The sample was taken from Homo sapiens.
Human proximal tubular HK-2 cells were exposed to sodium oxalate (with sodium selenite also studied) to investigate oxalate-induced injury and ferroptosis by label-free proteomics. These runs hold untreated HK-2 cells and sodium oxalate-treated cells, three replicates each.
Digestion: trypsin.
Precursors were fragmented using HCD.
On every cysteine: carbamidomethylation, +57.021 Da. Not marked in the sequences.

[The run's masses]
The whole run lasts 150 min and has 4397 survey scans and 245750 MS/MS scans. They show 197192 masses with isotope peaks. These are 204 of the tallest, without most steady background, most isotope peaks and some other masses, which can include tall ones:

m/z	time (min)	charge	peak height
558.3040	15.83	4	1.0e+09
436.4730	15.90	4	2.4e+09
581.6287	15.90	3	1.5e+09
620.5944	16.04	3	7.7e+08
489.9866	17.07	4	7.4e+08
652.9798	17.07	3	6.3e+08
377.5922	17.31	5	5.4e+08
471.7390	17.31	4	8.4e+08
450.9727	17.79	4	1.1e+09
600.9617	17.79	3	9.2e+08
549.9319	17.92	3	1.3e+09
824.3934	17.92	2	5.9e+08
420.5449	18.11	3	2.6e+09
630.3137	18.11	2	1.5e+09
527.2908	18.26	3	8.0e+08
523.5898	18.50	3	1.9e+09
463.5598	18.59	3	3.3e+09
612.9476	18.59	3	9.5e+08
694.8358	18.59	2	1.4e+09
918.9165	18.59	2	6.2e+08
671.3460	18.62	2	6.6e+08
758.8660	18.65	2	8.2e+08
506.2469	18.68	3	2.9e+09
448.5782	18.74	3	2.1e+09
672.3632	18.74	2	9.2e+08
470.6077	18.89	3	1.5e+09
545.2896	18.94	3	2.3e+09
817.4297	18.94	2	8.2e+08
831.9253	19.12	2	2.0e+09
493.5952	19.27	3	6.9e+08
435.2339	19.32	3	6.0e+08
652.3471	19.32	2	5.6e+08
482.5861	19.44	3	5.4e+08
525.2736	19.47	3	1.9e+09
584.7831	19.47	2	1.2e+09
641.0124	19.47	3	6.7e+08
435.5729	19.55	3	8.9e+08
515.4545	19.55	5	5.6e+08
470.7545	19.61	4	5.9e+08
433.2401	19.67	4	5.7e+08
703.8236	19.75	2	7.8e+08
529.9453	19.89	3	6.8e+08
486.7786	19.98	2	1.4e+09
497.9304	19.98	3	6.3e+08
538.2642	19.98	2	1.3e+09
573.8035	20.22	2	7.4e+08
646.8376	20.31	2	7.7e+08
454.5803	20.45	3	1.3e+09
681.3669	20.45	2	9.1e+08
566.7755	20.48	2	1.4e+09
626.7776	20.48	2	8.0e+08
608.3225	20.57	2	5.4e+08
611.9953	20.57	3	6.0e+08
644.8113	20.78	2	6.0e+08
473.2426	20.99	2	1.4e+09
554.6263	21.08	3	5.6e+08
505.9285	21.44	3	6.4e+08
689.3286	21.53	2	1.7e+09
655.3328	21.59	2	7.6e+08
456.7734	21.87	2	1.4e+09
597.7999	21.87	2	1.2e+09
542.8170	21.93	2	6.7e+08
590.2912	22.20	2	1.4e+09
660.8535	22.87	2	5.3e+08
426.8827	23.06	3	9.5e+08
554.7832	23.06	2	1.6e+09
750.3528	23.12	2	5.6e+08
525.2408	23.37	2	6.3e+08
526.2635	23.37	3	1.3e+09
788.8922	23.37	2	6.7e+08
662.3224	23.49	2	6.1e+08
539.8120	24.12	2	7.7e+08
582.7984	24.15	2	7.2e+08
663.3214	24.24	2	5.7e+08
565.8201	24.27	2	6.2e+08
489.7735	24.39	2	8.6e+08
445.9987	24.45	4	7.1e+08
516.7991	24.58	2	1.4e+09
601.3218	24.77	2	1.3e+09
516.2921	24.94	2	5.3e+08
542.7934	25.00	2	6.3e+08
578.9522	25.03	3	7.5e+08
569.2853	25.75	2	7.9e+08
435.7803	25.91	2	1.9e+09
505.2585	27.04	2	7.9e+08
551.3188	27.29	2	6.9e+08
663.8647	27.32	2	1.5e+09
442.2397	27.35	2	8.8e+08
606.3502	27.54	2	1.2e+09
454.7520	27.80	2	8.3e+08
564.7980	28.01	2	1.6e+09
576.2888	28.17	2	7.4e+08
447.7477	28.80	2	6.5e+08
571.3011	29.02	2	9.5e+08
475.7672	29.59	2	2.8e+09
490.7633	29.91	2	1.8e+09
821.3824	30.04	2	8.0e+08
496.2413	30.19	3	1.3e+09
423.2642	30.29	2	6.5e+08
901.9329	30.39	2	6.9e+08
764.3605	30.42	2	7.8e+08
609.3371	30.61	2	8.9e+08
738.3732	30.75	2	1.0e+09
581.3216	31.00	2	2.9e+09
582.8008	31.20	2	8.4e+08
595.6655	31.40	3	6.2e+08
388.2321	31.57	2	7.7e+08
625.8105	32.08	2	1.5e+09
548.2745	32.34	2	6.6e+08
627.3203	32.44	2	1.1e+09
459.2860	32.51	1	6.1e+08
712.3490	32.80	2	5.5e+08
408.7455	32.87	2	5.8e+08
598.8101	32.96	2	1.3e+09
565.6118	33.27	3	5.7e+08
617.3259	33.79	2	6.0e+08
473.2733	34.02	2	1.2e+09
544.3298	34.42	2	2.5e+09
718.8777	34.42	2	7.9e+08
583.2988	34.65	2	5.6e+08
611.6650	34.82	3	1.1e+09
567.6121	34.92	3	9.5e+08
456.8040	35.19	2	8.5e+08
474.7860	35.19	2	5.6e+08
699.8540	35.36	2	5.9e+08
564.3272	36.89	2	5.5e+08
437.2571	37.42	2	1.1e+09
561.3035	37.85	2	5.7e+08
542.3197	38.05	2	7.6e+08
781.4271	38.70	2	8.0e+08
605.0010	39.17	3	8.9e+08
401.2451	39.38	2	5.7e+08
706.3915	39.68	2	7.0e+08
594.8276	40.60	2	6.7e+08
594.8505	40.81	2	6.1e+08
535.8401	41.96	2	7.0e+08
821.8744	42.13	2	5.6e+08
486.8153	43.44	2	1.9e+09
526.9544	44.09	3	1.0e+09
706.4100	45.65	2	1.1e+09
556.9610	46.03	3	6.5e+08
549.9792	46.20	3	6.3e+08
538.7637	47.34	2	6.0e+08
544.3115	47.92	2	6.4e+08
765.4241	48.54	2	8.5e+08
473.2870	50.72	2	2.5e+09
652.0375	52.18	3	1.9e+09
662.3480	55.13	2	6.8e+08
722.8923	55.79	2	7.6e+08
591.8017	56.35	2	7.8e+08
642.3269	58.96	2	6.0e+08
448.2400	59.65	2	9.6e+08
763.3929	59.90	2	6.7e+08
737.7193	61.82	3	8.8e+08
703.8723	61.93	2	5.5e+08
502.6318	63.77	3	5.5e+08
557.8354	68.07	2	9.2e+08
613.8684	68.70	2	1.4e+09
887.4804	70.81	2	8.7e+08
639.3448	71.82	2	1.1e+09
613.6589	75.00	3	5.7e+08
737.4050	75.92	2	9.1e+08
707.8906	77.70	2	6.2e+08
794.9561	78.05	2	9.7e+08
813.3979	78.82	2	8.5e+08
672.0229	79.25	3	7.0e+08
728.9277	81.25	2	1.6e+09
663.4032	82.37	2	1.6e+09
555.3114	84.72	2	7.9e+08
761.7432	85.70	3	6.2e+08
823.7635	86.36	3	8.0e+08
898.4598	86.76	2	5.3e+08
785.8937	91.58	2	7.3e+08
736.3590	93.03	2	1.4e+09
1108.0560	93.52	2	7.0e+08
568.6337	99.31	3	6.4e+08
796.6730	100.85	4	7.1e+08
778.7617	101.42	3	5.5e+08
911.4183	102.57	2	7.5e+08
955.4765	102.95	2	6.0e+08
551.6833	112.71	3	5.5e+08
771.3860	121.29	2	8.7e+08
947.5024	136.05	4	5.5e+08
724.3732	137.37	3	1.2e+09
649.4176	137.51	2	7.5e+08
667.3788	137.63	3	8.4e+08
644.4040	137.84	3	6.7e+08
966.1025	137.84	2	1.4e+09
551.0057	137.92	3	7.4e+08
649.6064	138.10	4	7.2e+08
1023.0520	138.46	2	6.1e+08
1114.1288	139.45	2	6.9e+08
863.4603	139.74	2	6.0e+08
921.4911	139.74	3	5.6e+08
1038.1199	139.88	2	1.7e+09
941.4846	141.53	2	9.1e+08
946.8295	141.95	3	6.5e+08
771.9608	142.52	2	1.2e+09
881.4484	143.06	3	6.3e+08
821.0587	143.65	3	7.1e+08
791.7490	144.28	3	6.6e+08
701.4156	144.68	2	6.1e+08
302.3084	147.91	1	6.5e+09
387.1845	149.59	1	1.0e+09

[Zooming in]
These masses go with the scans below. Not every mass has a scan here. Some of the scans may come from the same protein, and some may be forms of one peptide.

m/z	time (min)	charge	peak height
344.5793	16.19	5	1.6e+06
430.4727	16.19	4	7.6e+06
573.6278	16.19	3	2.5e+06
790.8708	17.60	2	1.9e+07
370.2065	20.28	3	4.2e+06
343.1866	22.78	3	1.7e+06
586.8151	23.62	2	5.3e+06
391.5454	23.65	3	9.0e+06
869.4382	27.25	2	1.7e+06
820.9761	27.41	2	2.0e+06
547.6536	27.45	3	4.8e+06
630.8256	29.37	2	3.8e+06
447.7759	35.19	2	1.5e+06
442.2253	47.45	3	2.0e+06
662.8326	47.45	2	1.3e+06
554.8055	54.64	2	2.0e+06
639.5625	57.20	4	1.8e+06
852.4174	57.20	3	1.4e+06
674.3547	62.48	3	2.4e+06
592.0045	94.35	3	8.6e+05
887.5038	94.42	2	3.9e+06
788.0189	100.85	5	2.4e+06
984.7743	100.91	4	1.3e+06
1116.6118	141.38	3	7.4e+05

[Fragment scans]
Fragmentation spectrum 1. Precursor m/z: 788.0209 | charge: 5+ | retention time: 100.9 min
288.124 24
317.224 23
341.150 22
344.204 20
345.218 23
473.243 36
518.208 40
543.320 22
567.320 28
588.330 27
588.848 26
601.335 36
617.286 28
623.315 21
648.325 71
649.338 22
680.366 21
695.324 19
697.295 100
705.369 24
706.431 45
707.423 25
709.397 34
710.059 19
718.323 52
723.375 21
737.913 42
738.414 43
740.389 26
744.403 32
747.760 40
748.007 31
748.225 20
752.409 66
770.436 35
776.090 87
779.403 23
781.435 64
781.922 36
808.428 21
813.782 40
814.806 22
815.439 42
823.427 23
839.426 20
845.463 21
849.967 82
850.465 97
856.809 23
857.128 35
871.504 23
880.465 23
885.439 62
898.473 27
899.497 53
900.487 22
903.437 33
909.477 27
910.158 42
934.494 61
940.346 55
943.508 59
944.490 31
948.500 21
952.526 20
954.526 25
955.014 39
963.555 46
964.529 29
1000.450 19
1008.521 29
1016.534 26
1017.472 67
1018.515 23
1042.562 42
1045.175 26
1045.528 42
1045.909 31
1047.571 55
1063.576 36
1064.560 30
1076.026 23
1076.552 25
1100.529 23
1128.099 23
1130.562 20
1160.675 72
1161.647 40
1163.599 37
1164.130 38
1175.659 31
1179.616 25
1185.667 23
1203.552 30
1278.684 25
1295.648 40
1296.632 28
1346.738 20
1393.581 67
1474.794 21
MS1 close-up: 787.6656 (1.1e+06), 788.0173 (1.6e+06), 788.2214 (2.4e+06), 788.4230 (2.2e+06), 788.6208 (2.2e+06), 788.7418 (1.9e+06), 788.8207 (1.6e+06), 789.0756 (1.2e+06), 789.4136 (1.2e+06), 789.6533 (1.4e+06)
Possible identities:
  AMPVFEKPFYSAEIAESIQVHSPVVHVQANSPEGLK	90%
Peak assignments: 850.465 y16(2+) 13C; 776.090 y22(3+); 849.967 y16(2+); 752.409 y21(3+); 781.435 y15(2+); 943.508 y9; 899.497 y17(2+); 738.414 y14(2+) 13C; 815.439 y8; 737.913 y14(2+); 1042.562 y10; 813.782 y23(3+); 955.014 y18-NH3(2+); 1163.599 y22(2+); 1063.576 y20(2+); 473.243 internal-PVFE; 709.397 y20(3+); 744.403 y7; 909.477 y26(3+); 954.526 y18-H2O(2+); 1278.684 y12; 1179.616 y11; 288.124 internal-SAE; 880.465 y25(3+); 1128.099 y21(2+); 856.809 y24(3+); 317.224 y3; 900.487 b8; 649.338 b11(2+); 543.320 y5; 680.366 y19(3+); 1474.794 y14

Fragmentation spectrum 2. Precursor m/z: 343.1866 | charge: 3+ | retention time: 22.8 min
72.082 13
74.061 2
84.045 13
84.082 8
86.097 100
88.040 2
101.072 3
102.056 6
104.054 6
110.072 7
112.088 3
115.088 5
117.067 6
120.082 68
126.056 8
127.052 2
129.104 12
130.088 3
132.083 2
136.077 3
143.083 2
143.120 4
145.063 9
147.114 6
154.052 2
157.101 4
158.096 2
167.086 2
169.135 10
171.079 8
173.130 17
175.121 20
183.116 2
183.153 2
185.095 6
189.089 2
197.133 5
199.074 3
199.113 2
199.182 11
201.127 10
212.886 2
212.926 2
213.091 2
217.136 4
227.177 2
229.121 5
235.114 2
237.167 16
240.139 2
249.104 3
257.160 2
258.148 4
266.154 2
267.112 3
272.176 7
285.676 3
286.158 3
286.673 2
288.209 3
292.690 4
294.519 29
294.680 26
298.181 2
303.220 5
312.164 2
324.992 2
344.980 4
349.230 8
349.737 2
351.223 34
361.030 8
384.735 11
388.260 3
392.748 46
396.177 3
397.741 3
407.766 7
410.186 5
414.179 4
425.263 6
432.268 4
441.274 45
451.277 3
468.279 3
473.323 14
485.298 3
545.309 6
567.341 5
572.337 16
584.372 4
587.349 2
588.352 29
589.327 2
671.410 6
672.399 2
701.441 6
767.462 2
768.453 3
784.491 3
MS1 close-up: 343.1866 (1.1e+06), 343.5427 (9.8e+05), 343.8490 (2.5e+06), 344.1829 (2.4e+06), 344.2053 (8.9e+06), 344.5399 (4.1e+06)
Possible identities:
  SGDPVFHIR	99%
Peak assignments: 86.097 immonium L/I; 120.082 immonium F; 175.121 y1; 572.337 y4; 72.082 immonium V; 384.735 y6(2+); 145.063 b2; 110.072 immonium H; 425.263 y3; 117.067 a2; 671.410 y5; 112.088 immonium R-NH3; 288.209 y2; 768.453 y6; 127.052 b2-H2O; 158.096 y1-NH3; 88.040 immonium D; 286.673 y4(2+)

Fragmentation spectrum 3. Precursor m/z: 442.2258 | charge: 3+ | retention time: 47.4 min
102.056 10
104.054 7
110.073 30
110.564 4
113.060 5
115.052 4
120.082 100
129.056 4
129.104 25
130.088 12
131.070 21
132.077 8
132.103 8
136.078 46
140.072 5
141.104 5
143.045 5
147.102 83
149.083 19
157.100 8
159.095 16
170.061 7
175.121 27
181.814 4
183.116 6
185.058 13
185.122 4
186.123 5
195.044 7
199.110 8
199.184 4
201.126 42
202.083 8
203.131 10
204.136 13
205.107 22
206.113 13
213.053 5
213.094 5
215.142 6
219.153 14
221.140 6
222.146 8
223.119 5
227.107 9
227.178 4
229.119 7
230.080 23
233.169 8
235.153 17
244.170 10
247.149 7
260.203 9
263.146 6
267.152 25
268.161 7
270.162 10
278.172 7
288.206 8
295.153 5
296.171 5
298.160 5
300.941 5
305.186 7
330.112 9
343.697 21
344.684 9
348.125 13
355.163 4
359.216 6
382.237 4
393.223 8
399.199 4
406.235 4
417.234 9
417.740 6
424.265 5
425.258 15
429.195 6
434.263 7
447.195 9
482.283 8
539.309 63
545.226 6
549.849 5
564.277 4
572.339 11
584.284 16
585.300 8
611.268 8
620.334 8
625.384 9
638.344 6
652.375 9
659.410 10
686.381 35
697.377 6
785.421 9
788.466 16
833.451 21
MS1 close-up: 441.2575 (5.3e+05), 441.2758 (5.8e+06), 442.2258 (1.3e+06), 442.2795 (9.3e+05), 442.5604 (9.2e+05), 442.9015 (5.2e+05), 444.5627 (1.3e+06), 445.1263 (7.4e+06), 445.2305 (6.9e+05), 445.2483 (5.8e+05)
Possible identities:
  DNYVFFGGHIR	99%
Peak assignments: 120.082 immonium F; 539.309 y5; 136.078 immonium Y; 686.381 y6; 110.073 immonium H; 175.121 y1; 230.080 b2; 833.451 y7; 343.697 y6(2+); 270.162 y5(2+); 417.234 y7(2+); 288.206 y2; 202.083 a2; 482.283 y4; 213.053 b2-NH3

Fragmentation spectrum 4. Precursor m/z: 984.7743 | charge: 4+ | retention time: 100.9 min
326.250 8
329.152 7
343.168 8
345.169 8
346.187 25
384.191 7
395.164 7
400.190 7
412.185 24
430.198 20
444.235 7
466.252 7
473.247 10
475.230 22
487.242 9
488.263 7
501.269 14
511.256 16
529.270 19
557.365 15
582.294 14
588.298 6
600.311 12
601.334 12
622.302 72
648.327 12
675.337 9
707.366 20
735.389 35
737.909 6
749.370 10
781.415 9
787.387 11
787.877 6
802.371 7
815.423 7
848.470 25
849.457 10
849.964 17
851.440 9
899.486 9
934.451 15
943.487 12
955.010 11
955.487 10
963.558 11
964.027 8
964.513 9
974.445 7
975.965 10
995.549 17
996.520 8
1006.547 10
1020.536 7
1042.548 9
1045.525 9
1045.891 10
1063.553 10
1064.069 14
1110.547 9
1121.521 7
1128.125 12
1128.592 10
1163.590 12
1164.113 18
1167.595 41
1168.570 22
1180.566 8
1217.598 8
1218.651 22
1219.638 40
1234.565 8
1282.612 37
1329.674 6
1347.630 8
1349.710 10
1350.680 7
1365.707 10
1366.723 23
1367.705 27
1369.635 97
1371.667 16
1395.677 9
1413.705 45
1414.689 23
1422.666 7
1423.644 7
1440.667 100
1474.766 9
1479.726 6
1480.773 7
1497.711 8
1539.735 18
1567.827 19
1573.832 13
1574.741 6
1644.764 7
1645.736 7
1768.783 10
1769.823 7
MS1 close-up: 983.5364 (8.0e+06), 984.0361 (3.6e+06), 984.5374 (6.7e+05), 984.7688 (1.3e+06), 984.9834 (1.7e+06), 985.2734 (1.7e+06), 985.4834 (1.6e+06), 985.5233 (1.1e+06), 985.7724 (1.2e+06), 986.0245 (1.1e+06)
Same neutral mass as scan 1, in a different charge state and at about the same time. The peaks in common include that scan's y8, y9, y10, y14(2+), y16(2+), y17(2+), y20(2+) and y22(2+).
Possible identities:
  AMPVFEKPFYSAEIAESIQVHSPVVHVQANSPEGLK	90%
Peak assignments: 849.964 y16(2+); 1163.590 y22(2+); 943.487 y9; 955.010 y18-NH3(2+); 1063.553 y20(2+); 749.370 b13(2+); 1110.547 b20-H2O(2+); 899.486 y17(2+); 1042.548 y10; 781.415 y15(2+); 1497.711 b13; 1350.680 b12-H2O; 815.423 y8; 737.909 y14(2+); 1479.726 b13-H2O; 1329.674 b24(2+)
Further peaks fit a co-eluting peptide: SLGGDVASDGDFLIFEGNR [z=2] - 346.187 y3; 475.230 y4; 848.470 y7; 1234.565 b13; 1282.612 y11; 1369.635 y12

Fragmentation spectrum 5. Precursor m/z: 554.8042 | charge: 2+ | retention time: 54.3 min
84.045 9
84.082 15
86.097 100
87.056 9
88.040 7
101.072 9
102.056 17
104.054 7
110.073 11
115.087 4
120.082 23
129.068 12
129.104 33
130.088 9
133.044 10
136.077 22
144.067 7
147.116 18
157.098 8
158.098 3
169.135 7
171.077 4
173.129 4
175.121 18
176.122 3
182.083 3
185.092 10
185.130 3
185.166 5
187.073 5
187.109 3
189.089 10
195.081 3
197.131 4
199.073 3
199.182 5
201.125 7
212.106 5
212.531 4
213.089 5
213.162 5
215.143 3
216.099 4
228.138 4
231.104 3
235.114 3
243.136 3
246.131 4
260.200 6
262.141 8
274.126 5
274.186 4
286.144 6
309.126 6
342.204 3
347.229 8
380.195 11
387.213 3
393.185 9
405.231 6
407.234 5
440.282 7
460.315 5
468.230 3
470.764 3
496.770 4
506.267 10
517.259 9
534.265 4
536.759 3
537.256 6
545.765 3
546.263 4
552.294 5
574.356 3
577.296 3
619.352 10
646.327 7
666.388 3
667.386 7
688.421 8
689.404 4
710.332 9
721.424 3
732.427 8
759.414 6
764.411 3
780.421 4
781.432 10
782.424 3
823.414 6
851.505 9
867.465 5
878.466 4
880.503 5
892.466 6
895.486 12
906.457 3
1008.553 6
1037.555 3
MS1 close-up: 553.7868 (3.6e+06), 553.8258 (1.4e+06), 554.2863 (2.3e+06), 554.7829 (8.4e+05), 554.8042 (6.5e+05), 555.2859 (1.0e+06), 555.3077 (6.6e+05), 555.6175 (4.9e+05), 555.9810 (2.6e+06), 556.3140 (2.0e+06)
Possible identities:
  AGEYDILSIK	90%
Peak assignments: 86.097 immonium L/I; 129.104 y1-H2O; 136.077 immonium Y; 147.116 y1; 102.056 immonium E; 84.082 immonium K-NH3; 129.068 b2; 101.072 a2; 84.045 immonium E-H2O; 130.088 y1-NH3; 347.229 y3; 688.421 y6; 88.040 immonium D; 260.200 y2; 460.315 y4; 1037.555 y9; 342.204 internal-DIL

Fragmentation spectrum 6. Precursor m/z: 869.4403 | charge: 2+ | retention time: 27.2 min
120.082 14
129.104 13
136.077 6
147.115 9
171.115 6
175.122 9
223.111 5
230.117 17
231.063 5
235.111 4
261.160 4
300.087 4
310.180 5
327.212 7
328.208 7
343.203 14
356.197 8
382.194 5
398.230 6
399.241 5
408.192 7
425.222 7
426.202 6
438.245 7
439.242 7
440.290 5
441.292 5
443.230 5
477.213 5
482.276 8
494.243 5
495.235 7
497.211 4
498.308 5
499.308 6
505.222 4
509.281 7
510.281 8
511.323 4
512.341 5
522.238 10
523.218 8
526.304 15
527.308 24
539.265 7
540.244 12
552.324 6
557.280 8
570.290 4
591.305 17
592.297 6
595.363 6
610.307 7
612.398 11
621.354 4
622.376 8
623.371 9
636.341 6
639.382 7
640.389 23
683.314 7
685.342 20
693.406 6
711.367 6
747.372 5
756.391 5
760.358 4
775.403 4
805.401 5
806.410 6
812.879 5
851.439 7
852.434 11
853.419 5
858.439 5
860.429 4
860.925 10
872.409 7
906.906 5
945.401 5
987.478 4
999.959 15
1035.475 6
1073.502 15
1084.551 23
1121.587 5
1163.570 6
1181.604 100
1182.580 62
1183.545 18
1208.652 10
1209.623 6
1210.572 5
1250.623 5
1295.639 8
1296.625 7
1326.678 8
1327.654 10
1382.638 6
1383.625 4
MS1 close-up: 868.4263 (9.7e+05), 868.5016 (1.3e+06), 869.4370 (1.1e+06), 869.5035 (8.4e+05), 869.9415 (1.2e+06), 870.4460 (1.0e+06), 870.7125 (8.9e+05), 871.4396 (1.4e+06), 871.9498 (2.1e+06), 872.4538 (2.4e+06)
Possible identities:
  LGANSNPPEFTQTAYK	99%
Peak assignments: 1181.604 y10; 1084.551 y9; 591.305 y10(2+); 120.082 immonium F; 129.104 y1-H2O; 540.244 b6-NH3; 860.925 parent-NH3(2+); 147.115 y1; 356.197 b4; 557.280 b6; 1295.639 y11; 539.265 b6-H2O; 425.222 b5-H2O; 683.314 y12-NH3(2+); 426.202 b5-NH3; 171.115 b2; 136.077 immonium Y; 711.367 y6; 1163.570 y10-H2O; 1382.638 y12; 494.243 y8(2+); 443.230 b5; 310.180 y2; 858.439 y7; 812.879 y15(2+); 860.429 parent-H2O(2+); 987.478 y8

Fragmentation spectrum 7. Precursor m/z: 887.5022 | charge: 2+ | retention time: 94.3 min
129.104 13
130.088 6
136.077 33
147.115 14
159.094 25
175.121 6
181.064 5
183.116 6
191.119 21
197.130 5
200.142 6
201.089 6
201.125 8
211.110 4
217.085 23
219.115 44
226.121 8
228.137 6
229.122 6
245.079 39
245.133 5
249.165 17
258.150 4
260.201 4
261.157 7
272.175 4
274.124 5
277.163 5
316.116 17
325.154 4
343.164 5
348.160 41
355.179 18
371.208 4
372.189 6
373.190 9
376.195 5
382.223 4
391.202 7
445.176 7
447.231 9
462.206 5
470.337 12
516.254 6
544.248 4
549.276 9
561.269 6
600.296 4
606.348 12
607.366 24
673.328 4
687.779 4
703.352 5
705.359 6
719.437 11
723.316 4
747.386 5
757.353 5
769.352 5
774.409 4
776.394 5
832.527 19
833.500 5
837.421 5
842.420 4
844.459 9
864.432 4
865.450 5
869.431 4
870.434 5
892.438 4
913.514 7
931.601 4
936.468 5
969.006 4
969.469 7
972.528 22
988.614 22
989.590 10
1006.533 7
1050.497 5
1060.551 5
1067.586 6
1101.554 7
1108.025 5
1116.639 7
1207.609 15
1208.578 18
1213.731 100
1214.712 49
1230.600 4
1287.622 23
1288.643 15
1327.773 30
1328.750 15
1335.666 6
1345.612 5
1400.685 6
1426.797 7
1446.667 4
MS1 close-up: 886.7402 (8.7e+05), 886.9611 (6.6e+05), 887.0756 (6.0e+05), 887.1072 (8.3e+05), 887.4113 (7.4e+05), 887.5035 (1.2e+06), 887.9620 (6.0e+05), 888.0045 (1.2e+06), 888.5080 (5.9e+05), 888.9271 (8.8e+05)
Possible identities:
  AFEVNPQGVLLTSSAIK	99%
Peak assignments: 1213.731 y12; 219.115 b2; 348.160 b3; 1327.773 y13; 607.366 y12(2+); 988.614 y10; 191.119 a2; 832.527 y8; 147.115 y1; 129.104 y1-H2O; 606.348 y6; 719.437 y7; 447.231 b4; 130.088 y1-NH3; 561.269 b5; 343.164 internal-EVN; 769.352 b7-NH3; 325.154 internal-EVN-H2O; 931.601 y9; 260.201 y2; 544.248 b5-NH3

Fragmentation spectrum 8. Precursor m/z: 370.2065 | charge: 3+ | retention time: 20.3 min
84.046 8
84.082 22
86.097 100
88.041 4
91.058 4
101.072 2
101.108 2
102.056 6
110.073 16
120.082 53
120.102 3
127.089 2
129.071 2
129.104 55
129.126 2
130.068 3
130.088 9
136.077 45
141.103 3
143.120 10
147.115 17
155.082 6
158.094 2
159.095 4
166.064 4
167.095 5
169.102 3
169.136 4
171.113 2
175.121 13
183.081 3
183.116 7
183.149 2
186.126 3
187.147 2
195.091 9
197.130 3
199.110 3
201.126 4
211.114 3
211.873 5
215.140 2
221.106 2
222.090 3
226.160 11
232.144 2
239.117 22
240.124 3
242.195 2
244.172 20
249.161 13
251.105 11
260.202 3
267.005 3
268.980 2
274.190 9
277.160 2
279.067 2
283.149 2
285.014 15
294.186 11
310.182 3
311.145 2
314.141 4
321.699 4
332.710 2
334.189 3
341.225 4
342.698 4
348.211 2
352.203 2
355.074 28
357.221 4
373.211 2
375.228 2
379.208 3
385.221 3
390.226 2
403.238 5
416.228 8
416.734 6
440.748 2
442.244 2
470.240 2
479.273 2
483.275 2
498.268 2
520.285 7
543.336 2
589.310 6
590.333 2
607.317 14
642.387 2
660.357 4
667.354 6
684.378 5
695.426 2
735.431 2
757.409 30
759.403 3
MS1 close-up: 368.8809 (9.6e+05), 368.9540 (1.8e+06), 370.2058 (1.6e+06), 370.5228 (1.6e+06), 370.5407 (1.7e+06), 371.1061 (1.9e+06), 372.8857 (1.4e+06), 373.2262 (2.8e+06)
Possible identities:
  ITHPAWEVR	90%
Peak assignments: 86.097 immonium L/I; 757.409 y6; 110.073 immonium H; 175.121 y1; 274.190 y2; 84.046 immonium E-H2O; 589.310 y4; 102.056 immonium E; 403.238 y3; 159.095 immonium W; 660.357 y5; 197.130 b2-H2O; 379.208 y6(2+); 334.189 b3-H2O; 385.221 y3-H2O; 498.268 y8(2+); 352.203 b3; 158.094 y1-NH3; 215.140 b2; 187.147 a2

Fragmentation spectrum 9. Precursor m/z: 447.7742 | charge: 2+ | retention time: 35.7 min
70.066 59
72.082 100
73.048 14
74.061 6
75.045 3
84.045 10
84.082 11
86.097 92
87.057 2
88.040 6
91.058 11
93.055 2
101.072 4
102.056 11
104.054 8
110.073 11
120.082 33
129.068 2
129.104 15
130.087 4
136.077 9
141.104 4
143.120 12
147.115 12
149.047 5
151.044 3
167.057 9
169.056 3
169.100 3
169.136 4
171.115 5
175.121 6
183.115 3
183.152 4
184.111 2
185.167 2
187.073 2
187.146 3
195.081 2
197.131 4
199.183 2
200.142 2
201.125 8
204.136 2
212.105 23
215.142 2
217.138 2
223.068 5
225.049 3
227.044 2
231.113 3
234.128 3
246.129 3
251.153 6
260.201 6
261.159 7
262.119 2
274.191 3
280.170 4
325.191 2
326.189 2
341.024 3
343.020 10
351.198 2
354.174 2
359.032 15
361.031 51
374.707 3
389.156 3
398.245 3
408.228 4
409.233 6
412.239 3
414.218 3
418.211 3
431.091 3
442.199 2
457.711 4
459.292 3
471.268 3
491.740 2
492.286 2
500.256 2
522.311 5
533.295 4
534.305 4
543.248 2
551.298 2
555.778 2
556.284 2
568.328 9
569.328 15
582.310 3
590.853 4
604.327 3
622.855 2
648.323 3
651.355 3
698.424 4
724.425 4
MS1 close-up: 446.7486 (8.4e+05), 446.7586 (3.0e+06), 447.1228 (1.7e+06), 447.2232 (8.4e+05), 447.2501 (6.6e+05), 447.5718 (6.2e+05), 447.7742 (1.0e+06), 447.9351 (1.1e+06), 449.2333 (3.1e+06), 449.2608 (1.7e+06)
Possible identities: no confident match

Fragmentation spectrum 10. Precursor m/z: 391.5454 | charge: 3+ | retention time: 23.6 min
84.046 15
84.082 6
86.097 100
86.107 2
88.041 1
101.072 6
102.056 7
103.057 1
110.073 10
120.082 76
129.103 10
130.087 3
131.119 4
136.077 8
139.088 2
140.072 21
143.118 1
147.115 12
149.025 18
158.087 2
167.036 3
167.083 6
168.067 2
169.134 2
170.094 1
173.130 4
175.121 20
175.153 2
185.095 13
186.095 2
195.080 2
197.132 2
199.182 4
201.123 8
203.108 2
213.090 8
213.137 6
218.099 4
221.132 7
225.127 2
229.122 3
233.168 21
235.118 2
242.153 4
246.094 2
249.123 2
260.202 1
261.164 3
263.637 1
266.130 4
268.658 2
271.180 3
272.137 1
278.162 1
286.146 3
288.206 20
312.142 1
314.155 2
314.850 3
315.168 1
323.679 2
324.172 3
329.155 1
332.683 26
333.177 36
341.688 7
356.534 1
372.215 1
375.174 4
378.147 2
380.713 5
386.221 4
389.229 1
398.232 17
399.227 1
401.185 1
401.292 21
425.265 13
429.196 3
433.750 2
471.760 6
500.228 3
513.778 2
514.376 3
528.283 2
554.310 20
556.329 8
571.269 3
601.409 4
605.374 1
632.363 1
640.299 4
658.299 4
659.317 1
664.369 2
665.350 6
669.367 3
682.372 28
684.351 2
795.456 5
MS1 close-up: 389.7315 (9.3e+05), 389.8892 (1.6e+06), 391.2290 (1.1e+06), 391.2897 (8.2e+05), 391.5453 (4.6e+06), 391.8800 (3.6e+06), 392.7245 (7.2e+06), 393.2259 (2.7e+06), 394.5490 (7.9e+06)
Possible identities:
  ETFIQEHLR	99%
Peak assignments: 86.097 immonium L/I; 120.082 immonium F; 333.177 y5-NH3(2+); 682.372 y5; 332.683 y5-H2O(2+); 233.168 internal-FI-CO; 175.121 y1; 554.310 y4; 288.206 y2; 398.232 y6(2+); 84.046 immonium E-H2O; 425.265 y3; 110.073 immonium H; 213.090 b2-H2O; 341.688 y5(2+); 102.056 a1; 101.072 immonium Q; 665.350 y5-NH3; 213.137 y3(2+); 795.456 y6; 242.153 internal-IQ; 314.850 y7(3+); 261.164 internal-FI; 271.180 y2-NH3; 513.778 y8-NH3(2+); 203.108 a2; 389.229 y6-H2O(2+)

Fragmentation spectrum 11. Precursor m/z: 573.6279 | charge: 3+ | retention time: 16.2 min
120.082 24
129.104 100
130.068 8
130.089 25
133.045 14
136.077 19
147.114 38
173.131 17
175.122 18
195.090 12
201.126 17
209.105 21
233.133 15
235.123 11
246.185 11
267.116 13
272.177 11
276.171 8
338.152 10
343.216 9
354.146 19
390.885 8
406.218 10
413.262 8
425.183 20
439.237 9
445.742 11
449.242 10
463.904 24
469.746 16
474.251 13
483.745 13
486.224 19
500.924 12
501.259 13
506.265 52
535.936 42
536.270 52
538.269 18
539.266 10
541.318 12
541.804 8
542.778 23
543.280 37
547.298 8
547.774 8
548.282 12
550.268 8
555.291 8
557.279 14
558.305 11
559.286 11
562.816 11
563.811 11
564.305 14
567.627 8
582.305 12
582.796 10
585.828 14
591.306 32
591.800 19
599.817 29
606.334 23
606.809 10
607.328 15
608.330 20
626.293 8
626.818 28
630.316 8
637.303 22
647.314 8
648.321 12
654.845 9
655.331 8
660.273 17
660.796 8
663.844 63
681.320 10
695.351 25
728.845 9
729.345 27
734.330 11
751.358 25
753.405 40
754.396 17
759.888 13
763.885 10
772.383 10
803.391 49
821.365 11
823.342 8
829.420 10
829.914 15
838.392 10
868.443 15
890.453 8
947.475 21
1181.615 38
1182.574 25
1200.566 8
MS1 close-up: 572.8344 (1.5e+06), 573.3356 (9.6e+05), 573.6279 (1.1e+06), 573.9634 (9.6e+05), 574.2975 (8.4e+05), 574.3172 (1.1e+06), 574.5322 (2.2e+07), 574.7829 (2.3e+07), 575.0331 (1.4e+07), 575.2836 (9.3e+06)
Possible identities:
  ISEHAPHGHFVTCVK	99%
Peak assignments: 129.104 y1-H2O; 803.391 y14(2+); 753.405 y6; 147.114 y1; 1181.615 y10; 591.306 y10(2+); 626.818 y11(2+); 751.358 y13-NH3(2+); 130.089 y1-NH3; 695.351 y12(2+); 120.082 immonium F; 463.904 y12(3+); 606.334 y5; 542.778 y9(2+); 947.475 y8; 425.183 internal-SEHA; 354.146 internal-SEH; 538.269 b5; 173.131 a2; 201.126 b2; 557.279 b10(2+); 133.045 immonium C(cam); 474.251 y8(2+); 483.745 b9(2+); 759.888 y13(2+); 648.321 b12-H2O(2+); 582.305 y10-H2O(2+); 445.742 y7(2+); 246.185 y2; 406.218 y3; 772.383 b7; 338.152 internal-EHA; 582.796 y10-NH3(2+); 606.809 b11(2+); 829.420 b8; 890.453 y7; 567.627 parent-H2O(3+)

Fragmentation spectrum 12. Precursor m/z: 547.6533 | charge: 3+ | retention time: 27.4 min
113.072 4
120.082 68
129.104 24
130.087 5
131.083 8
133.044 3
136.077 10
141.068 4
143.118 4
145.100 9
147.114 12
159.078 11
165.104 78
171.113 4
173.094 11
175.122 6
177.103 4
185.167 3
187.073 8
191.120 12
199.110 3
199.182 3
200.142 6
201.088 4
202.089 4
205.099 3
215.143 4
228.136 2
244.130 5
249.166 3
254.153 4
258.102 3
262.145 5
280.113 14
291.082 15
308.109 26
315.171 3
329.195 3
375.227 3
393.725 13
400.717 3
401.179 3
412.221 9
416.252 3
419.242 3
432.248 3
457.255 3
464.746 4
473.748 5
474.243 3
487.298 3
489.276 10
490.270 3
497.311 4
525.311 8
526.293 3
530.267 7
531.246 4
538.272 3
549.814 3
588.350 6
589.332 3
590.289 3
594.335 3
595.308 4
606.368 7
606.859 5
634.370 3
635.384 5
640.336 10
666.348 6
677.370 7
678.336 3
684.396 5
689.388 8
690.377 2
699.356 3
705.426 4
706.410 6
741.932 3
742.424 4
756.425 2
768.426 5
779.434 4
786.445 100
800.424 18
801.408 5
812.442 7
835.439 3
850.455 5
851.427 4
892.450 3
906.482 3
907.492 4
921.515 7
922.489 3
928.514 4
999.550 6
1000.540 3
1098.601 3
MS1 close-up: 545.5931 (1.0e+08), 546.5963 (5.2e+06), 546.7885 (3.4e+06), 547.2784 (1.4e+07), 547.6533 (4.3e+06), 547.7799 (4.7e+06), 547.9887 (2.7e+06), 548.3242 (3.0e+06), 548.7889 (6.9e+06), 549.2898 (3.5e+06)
Possible identities:
  GTGTIIVAKPLDAEQK	90%
Peak assignments: 129.104 y1-H2O; 800.424 y7; 147.114 y1; 159.078 b2; 412.221 b5-H2O; 525.311 b6-H2O; 131.083 a2; 606.368 y11(2+); 999.550 y9; 130.087 y1-NH3; 141.068 b2-H2O; 928.514 y8; 549.814 y10(2+); 1098.601 y10; 741.932 y14(2+); 400.717 y7(2+); 590.289 y5
Further peaks fit a co-eluting peptide: GLLQQVQGPR [z=2] - 171.113 b2; 175.122 y1; 329.195 y3; 457.255 y4; 812.442 y7; 921.515 b9

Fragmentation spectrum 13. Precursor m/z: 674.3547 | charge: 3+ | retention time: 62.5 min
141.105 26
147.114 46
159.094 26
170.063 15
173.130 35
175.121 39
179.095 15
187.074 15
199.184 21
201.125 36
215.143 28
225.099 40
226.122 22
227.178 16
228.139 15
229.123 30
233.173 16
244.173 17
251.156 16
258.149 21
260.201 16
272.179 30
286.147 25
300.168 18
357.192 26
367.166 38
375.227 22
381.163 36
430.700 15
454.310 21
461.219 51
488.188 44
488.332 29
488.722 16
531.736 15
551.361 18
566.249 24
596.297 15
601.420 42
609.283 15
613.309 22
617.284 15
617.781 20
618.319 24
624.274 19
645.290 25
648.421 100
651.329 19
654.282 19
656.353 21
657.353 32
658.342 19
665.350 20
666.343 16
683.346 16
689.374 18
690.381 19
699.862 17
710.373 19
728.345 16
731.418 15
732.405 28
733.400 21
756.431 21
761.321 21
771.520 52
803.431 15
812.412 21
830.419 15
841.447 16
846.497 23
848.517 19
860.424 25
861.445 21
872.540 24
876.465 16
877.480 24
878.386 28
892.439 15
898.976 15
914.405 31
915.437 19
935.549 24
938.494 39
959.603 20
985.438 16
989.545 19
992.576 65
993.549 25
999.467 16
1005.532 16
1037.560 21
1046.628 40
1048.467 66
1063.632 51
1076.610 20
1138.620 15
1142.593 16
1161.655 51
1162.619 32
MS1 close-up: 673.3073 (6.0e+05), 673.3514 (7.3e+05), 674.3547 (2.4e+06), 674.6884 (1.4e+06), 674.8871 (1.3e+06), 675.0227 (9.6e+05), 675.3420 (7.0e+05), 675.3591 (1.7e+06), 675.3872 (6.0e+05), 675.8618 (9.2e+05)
Possible identities:
  SHDHFHVDSSTGLISLLR	99%
Peak assignments: 771.520 y7; 1161.655 y11; 601.420 y5; 1046.628 y10; 225.099 b2; 175.121 y1; 381.163 b6(2+); 488.332 y4; 566.249 b10-H2O(2+); 761.321 b6; 959.603 y9; 654.282 b12(2+); 690.381 y13-H2O(2+); 841.447 y15(2+); 898.976 y16(2+); 430.700 b7(2+); 531.736 b9(2+)

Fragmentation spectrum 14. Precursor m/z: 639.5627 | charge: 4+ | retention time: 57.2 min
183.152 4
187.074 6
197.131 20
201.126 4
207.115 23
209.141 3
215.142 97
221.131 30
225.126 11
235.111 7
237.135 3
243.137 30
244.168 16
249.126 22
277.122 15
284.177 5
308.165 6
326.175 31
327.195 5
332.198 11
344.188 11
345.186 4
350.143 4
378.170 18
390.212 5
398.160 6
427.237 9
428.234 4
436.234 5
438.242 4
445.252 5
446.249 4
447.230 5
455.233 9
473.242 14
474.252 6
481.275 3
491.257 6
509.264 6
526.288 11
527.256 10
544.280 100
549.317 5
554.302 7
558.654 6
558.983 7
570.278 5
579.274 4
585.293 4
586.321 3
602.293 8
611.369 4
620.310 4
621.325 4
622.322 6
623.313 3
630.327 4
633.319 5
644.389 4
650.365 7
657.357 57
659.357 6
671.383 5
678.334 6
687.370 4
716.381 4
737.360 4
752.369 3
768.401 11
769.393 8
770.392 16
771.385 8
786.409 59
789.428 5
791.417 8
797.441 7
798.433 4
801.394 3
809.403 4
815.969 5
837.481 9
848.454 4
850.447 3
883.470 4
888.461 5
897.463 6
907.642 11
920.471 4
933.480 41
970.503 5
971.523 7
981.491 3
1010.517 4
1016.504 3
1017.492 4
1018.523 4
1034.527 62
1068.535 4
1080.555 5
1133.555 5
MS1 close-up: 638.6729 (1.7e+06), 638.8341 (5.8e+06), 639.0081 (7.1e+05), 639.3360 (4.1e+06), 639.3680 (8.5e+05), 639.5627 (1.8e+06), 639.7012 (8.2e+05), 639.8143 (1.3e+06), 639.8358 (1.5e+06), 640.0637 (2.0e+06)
Possible identities:
  AYDADSSDIDKLQYSILSGNDHK	90%
Peak assignments: 207.115 a2; 770.392 y7; 277.122 y5-NH3(2+); 235.111 b2; 622.322 y11-H2O(2+); 1133.555 y10; 284.177 y2; 970.503 y9; 570.278 y5; 883.470 y8; 350.143 b3; 809.403 y14(2+); 1010.517 y18(2+); 752.369 y7-H2O
Further peaks fit a co-eluting peptide: TYHALCNEEFTIFNR [z=3] - 436.234 y3; 549.317 y4; 650.365 y5; 797.441 y6

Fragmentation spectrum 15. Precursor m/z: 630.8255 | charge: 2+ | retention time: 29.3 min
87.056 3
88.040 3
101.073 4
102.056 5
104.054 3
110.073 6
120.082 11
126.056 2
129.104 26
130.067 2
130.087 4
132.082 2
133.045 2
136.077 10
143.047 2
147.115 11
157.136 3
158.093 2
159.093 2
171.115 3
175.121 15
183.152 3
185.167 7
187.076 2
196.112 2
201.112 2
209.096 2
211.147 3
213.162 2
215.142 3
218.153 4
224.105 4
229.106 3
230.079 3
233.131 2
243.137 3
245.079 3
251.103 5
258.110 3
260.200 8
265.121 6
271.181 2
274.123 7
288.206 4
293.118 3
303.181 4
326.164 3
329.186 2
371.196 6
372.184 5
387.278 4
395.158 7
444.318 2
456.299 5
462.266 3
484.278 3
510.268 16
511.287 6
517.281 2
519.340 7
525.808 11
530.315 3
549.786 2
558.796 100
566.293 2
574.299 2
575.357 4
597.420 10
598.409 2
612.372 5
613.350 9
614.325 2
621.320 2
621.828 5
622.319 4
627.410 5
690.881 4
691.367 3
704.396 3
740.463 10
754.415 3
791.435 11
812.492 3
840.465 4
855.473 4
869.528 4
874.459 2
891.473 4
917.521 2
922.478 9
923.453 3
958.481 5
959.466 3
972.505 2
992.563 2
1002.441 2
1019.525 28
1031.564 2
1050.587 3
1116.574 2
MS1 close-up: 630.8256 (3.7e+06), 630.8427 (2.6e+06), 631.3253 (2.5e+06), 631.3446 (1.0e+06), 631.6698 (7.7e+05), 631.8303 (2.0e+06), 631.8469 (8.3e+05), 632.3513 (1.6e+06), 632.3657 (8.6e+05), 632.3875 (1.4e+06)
Possible identities:
  GSPPMSEITSVR	99%
Peak assignments: 558.796 y10(2+); 1019.525 y9; 510.268 y9(2+); 175.121 y1; 791.435 y7; 922.478 y8; 102.056 immonium E; 224.105 b3-H2O; 575.357 y5; 104.054 immonium M; 462.266 y4; 704.396 y6; 549.786 y10-H2O(2+); 158.093 y1-NH3; 1116.574 y10

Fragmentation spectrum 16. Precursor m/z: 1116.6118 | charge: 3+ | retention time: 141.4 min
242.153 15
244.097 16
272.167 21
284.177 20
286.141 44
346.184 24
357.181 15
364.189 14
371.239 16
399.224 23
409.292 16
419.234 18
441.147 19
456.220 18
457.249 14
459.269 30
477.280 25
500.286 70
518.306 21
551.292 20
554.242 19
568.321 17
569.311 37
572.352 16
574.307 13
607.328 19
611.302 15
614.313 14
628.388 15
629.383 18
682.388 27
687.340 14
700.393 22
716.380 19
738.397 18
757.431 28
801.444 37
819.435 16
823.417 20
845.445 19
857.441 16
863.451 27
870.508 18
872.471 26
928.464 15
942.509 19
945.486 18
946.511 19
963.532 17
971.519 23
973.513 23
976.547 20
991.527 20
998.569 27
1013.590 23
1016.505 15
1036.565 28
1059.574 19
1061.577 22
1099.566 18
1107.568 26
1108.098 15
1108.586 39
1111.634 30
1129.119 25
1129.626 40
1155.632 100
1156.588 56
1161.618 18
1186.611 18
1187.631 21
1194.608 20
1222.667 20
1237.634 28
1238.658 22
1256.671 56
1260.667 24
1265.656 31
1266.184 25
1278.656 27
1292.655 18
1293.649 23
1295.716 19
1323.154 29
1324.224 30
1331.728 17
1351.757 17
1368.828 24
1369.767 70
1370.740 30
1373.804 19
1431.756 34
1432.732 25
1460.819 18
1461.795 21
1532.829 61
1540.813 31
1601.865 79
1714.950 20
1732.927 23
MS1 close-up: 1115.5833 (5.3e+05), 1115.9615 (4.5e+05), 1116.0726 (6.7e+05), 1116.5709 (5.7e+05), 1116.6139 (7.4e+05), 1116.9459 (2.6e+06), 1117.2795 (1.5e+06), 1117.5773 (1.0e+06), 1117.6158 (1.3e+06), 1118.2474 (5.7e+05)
Possible identities:
  ILYSLIDSADGQFSINELSGIIQLEKPLDR	90%
Peak assignments: 500.286 y4; 1256.671 y23-H2O(2+); 1129.626 y20(2+) 13C; 1265.656 y23(2+); 459.269 b4-H2O; 1111.634 y9; 1323.154 y24(2+); 1036.565 y18(2+); 757.431 y6; 998.569 y8; 1129.119 y20(2+); 976.547 b9; 1186.611 y21(2+); 870.508 y7; 1351.757 y12-NH3; 572.352 b5-H2O; 628.388 y5

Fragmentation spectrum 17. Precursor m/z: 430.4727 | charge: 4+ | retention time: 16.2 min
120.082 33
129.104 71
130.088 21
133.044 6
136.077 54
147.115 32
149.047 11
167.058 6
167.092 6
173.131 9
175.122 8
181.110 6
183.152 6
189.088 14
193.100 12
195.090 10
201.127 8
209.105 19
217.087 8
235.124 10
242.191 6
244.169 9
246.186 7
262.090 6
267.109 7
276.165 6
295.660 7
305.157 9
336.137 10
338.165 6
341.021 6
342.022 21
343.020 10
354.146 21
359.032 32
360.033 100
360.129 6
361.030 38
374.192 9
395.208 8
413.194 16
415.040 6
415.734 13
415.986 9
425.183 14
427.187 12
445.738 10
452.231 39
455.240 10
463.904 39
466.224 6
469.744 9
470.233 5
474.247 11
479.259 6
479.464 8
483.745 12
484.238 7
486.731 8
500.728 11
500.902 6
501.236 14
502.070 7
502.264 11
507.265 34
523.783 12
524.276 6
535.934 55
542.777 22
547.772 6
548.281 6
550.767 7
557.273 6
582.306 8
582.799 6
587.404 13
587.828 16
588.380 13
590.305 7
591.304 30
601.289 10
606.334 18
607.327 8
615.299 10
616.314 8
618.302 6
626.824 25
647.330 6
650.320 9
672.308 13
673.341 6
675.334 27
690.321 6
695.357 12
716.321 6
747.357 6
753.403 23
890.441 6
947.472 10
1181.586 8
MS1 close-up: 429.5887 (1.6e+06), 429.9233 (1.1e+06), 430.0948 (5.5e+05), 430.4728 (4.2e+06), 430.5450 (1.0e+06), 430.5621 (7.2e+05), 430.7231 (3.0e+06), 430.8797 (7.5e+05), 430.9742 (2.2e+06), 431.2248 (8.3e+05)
Same neutral mass as scan 11, in a different charge state and at about the same time. Recurring here: that scan's y7(2+), y8, y8(2+), y9(2+), y10(2+), y11(2+), y12(2+) and y12(3+).
Possible identities:
  ISEHAPHGHFVTCVK	99%
Peak assignments: 129.104 y1-H2O; 535.934 y14(3+); 463.904 y12(3+); 507.265 y4; 120.082 immonium F; 147.115 y1; 591.304 y10(2+); 626.824 y11(2+); 753.403 y6; 542.777 y9(2+); 354.146 internal-SEH; 130.088 y1-NH3; 606.334 y5; 425.183 internal-SEHA; 695.357 y12(2+); 483.745 b9(2+); 474.247 y8(2+); 947.472 y8; 445.738 y7(2+); 173.131 a2; 1181.586 y10; 201.127 b2; 582.306 y10-H2O(2+); 246.186 y2; 557.273 b10(2+); 133.044 immonium C(cam); 618.302 y11-NH3(2+); 582.799 y10-NH3(2+)

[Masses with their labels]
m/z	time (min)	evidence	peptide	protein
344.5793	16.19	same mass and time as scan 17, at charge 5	ISEHAPHGHFVTCVK	FAT1
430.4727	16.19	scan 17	ISEHAPHGHFVTCVK	FAT1
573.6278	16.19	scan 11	ISEHAPHGHFVTCVK	FAT1
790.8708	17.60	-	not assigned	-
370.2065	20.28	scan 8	ITHPAWEVR	FAT1
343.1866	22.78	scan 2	SGDPVFHIR	SRGAP1
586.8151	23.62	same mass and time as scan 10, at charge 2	ETFIQEHLR	CD151
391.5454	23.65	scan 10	ETFIQEHLR	CD151
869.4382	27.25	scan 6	LGANSNPPEFTQTAYK	FAT1
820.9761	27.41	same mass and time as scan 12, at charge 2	GTGTIIVAKPLDAEQK	FAT1
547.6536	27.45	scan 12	GTGTIIVAKPLDAEQK	FAT1
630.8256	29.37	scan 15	GSPPMSEITSVR	FAT1
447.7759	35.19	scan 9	not assigned	-
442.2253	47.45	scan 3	DNYVFFGGHIR	FAT1
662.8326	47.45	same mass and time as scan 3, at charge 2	DNYVFFGGHIR	FAT1
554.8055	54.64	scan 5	AGEYDILSIK	FAT1
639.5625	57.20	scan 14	AYDADSSDIDKLQYSILSGNDHK	FAT1
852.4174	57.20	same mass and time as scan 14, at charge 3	AYDADSSDIDKLQYSILSGNDHK	FAT1
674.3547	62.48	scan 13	SHDHFHVDSSTGLISLLR	FAT1
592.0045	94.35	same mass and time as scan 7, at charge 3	AFEVNPQGVLLTSSAIK	FAT1
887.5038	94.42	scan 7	AFEVNPQGVLLTSSAIK	FAT1
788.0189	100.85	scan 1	AMPVFEKPFYSAEIAESIQVHSPVVHVQANSPEGLK	FAT1
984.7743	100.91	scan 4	AMPVFEKPFYSAEIAESIQVHSPVVHVQANSPEGLK	FAT1
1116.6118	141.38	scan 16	ILYSLIDSADGQFSINELSGIIQLEKPLDR	FAT1

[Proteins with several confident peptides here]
- Scans 1, 3, 4, 5, 6, 7, 8, 11, 12, 13, 14, 15, 16 and 17: 12 peptides of Protocadherin Fat 1 (FAT1, Q14517). These scans cover residues 63-71, 454-469, 1317-1326, 1407-1422, 1643-1654, 2178-2213, 2329-2346, 2399-2436, 3160-3189, 3488-3504 and 3947-3957 of its 4588 residues.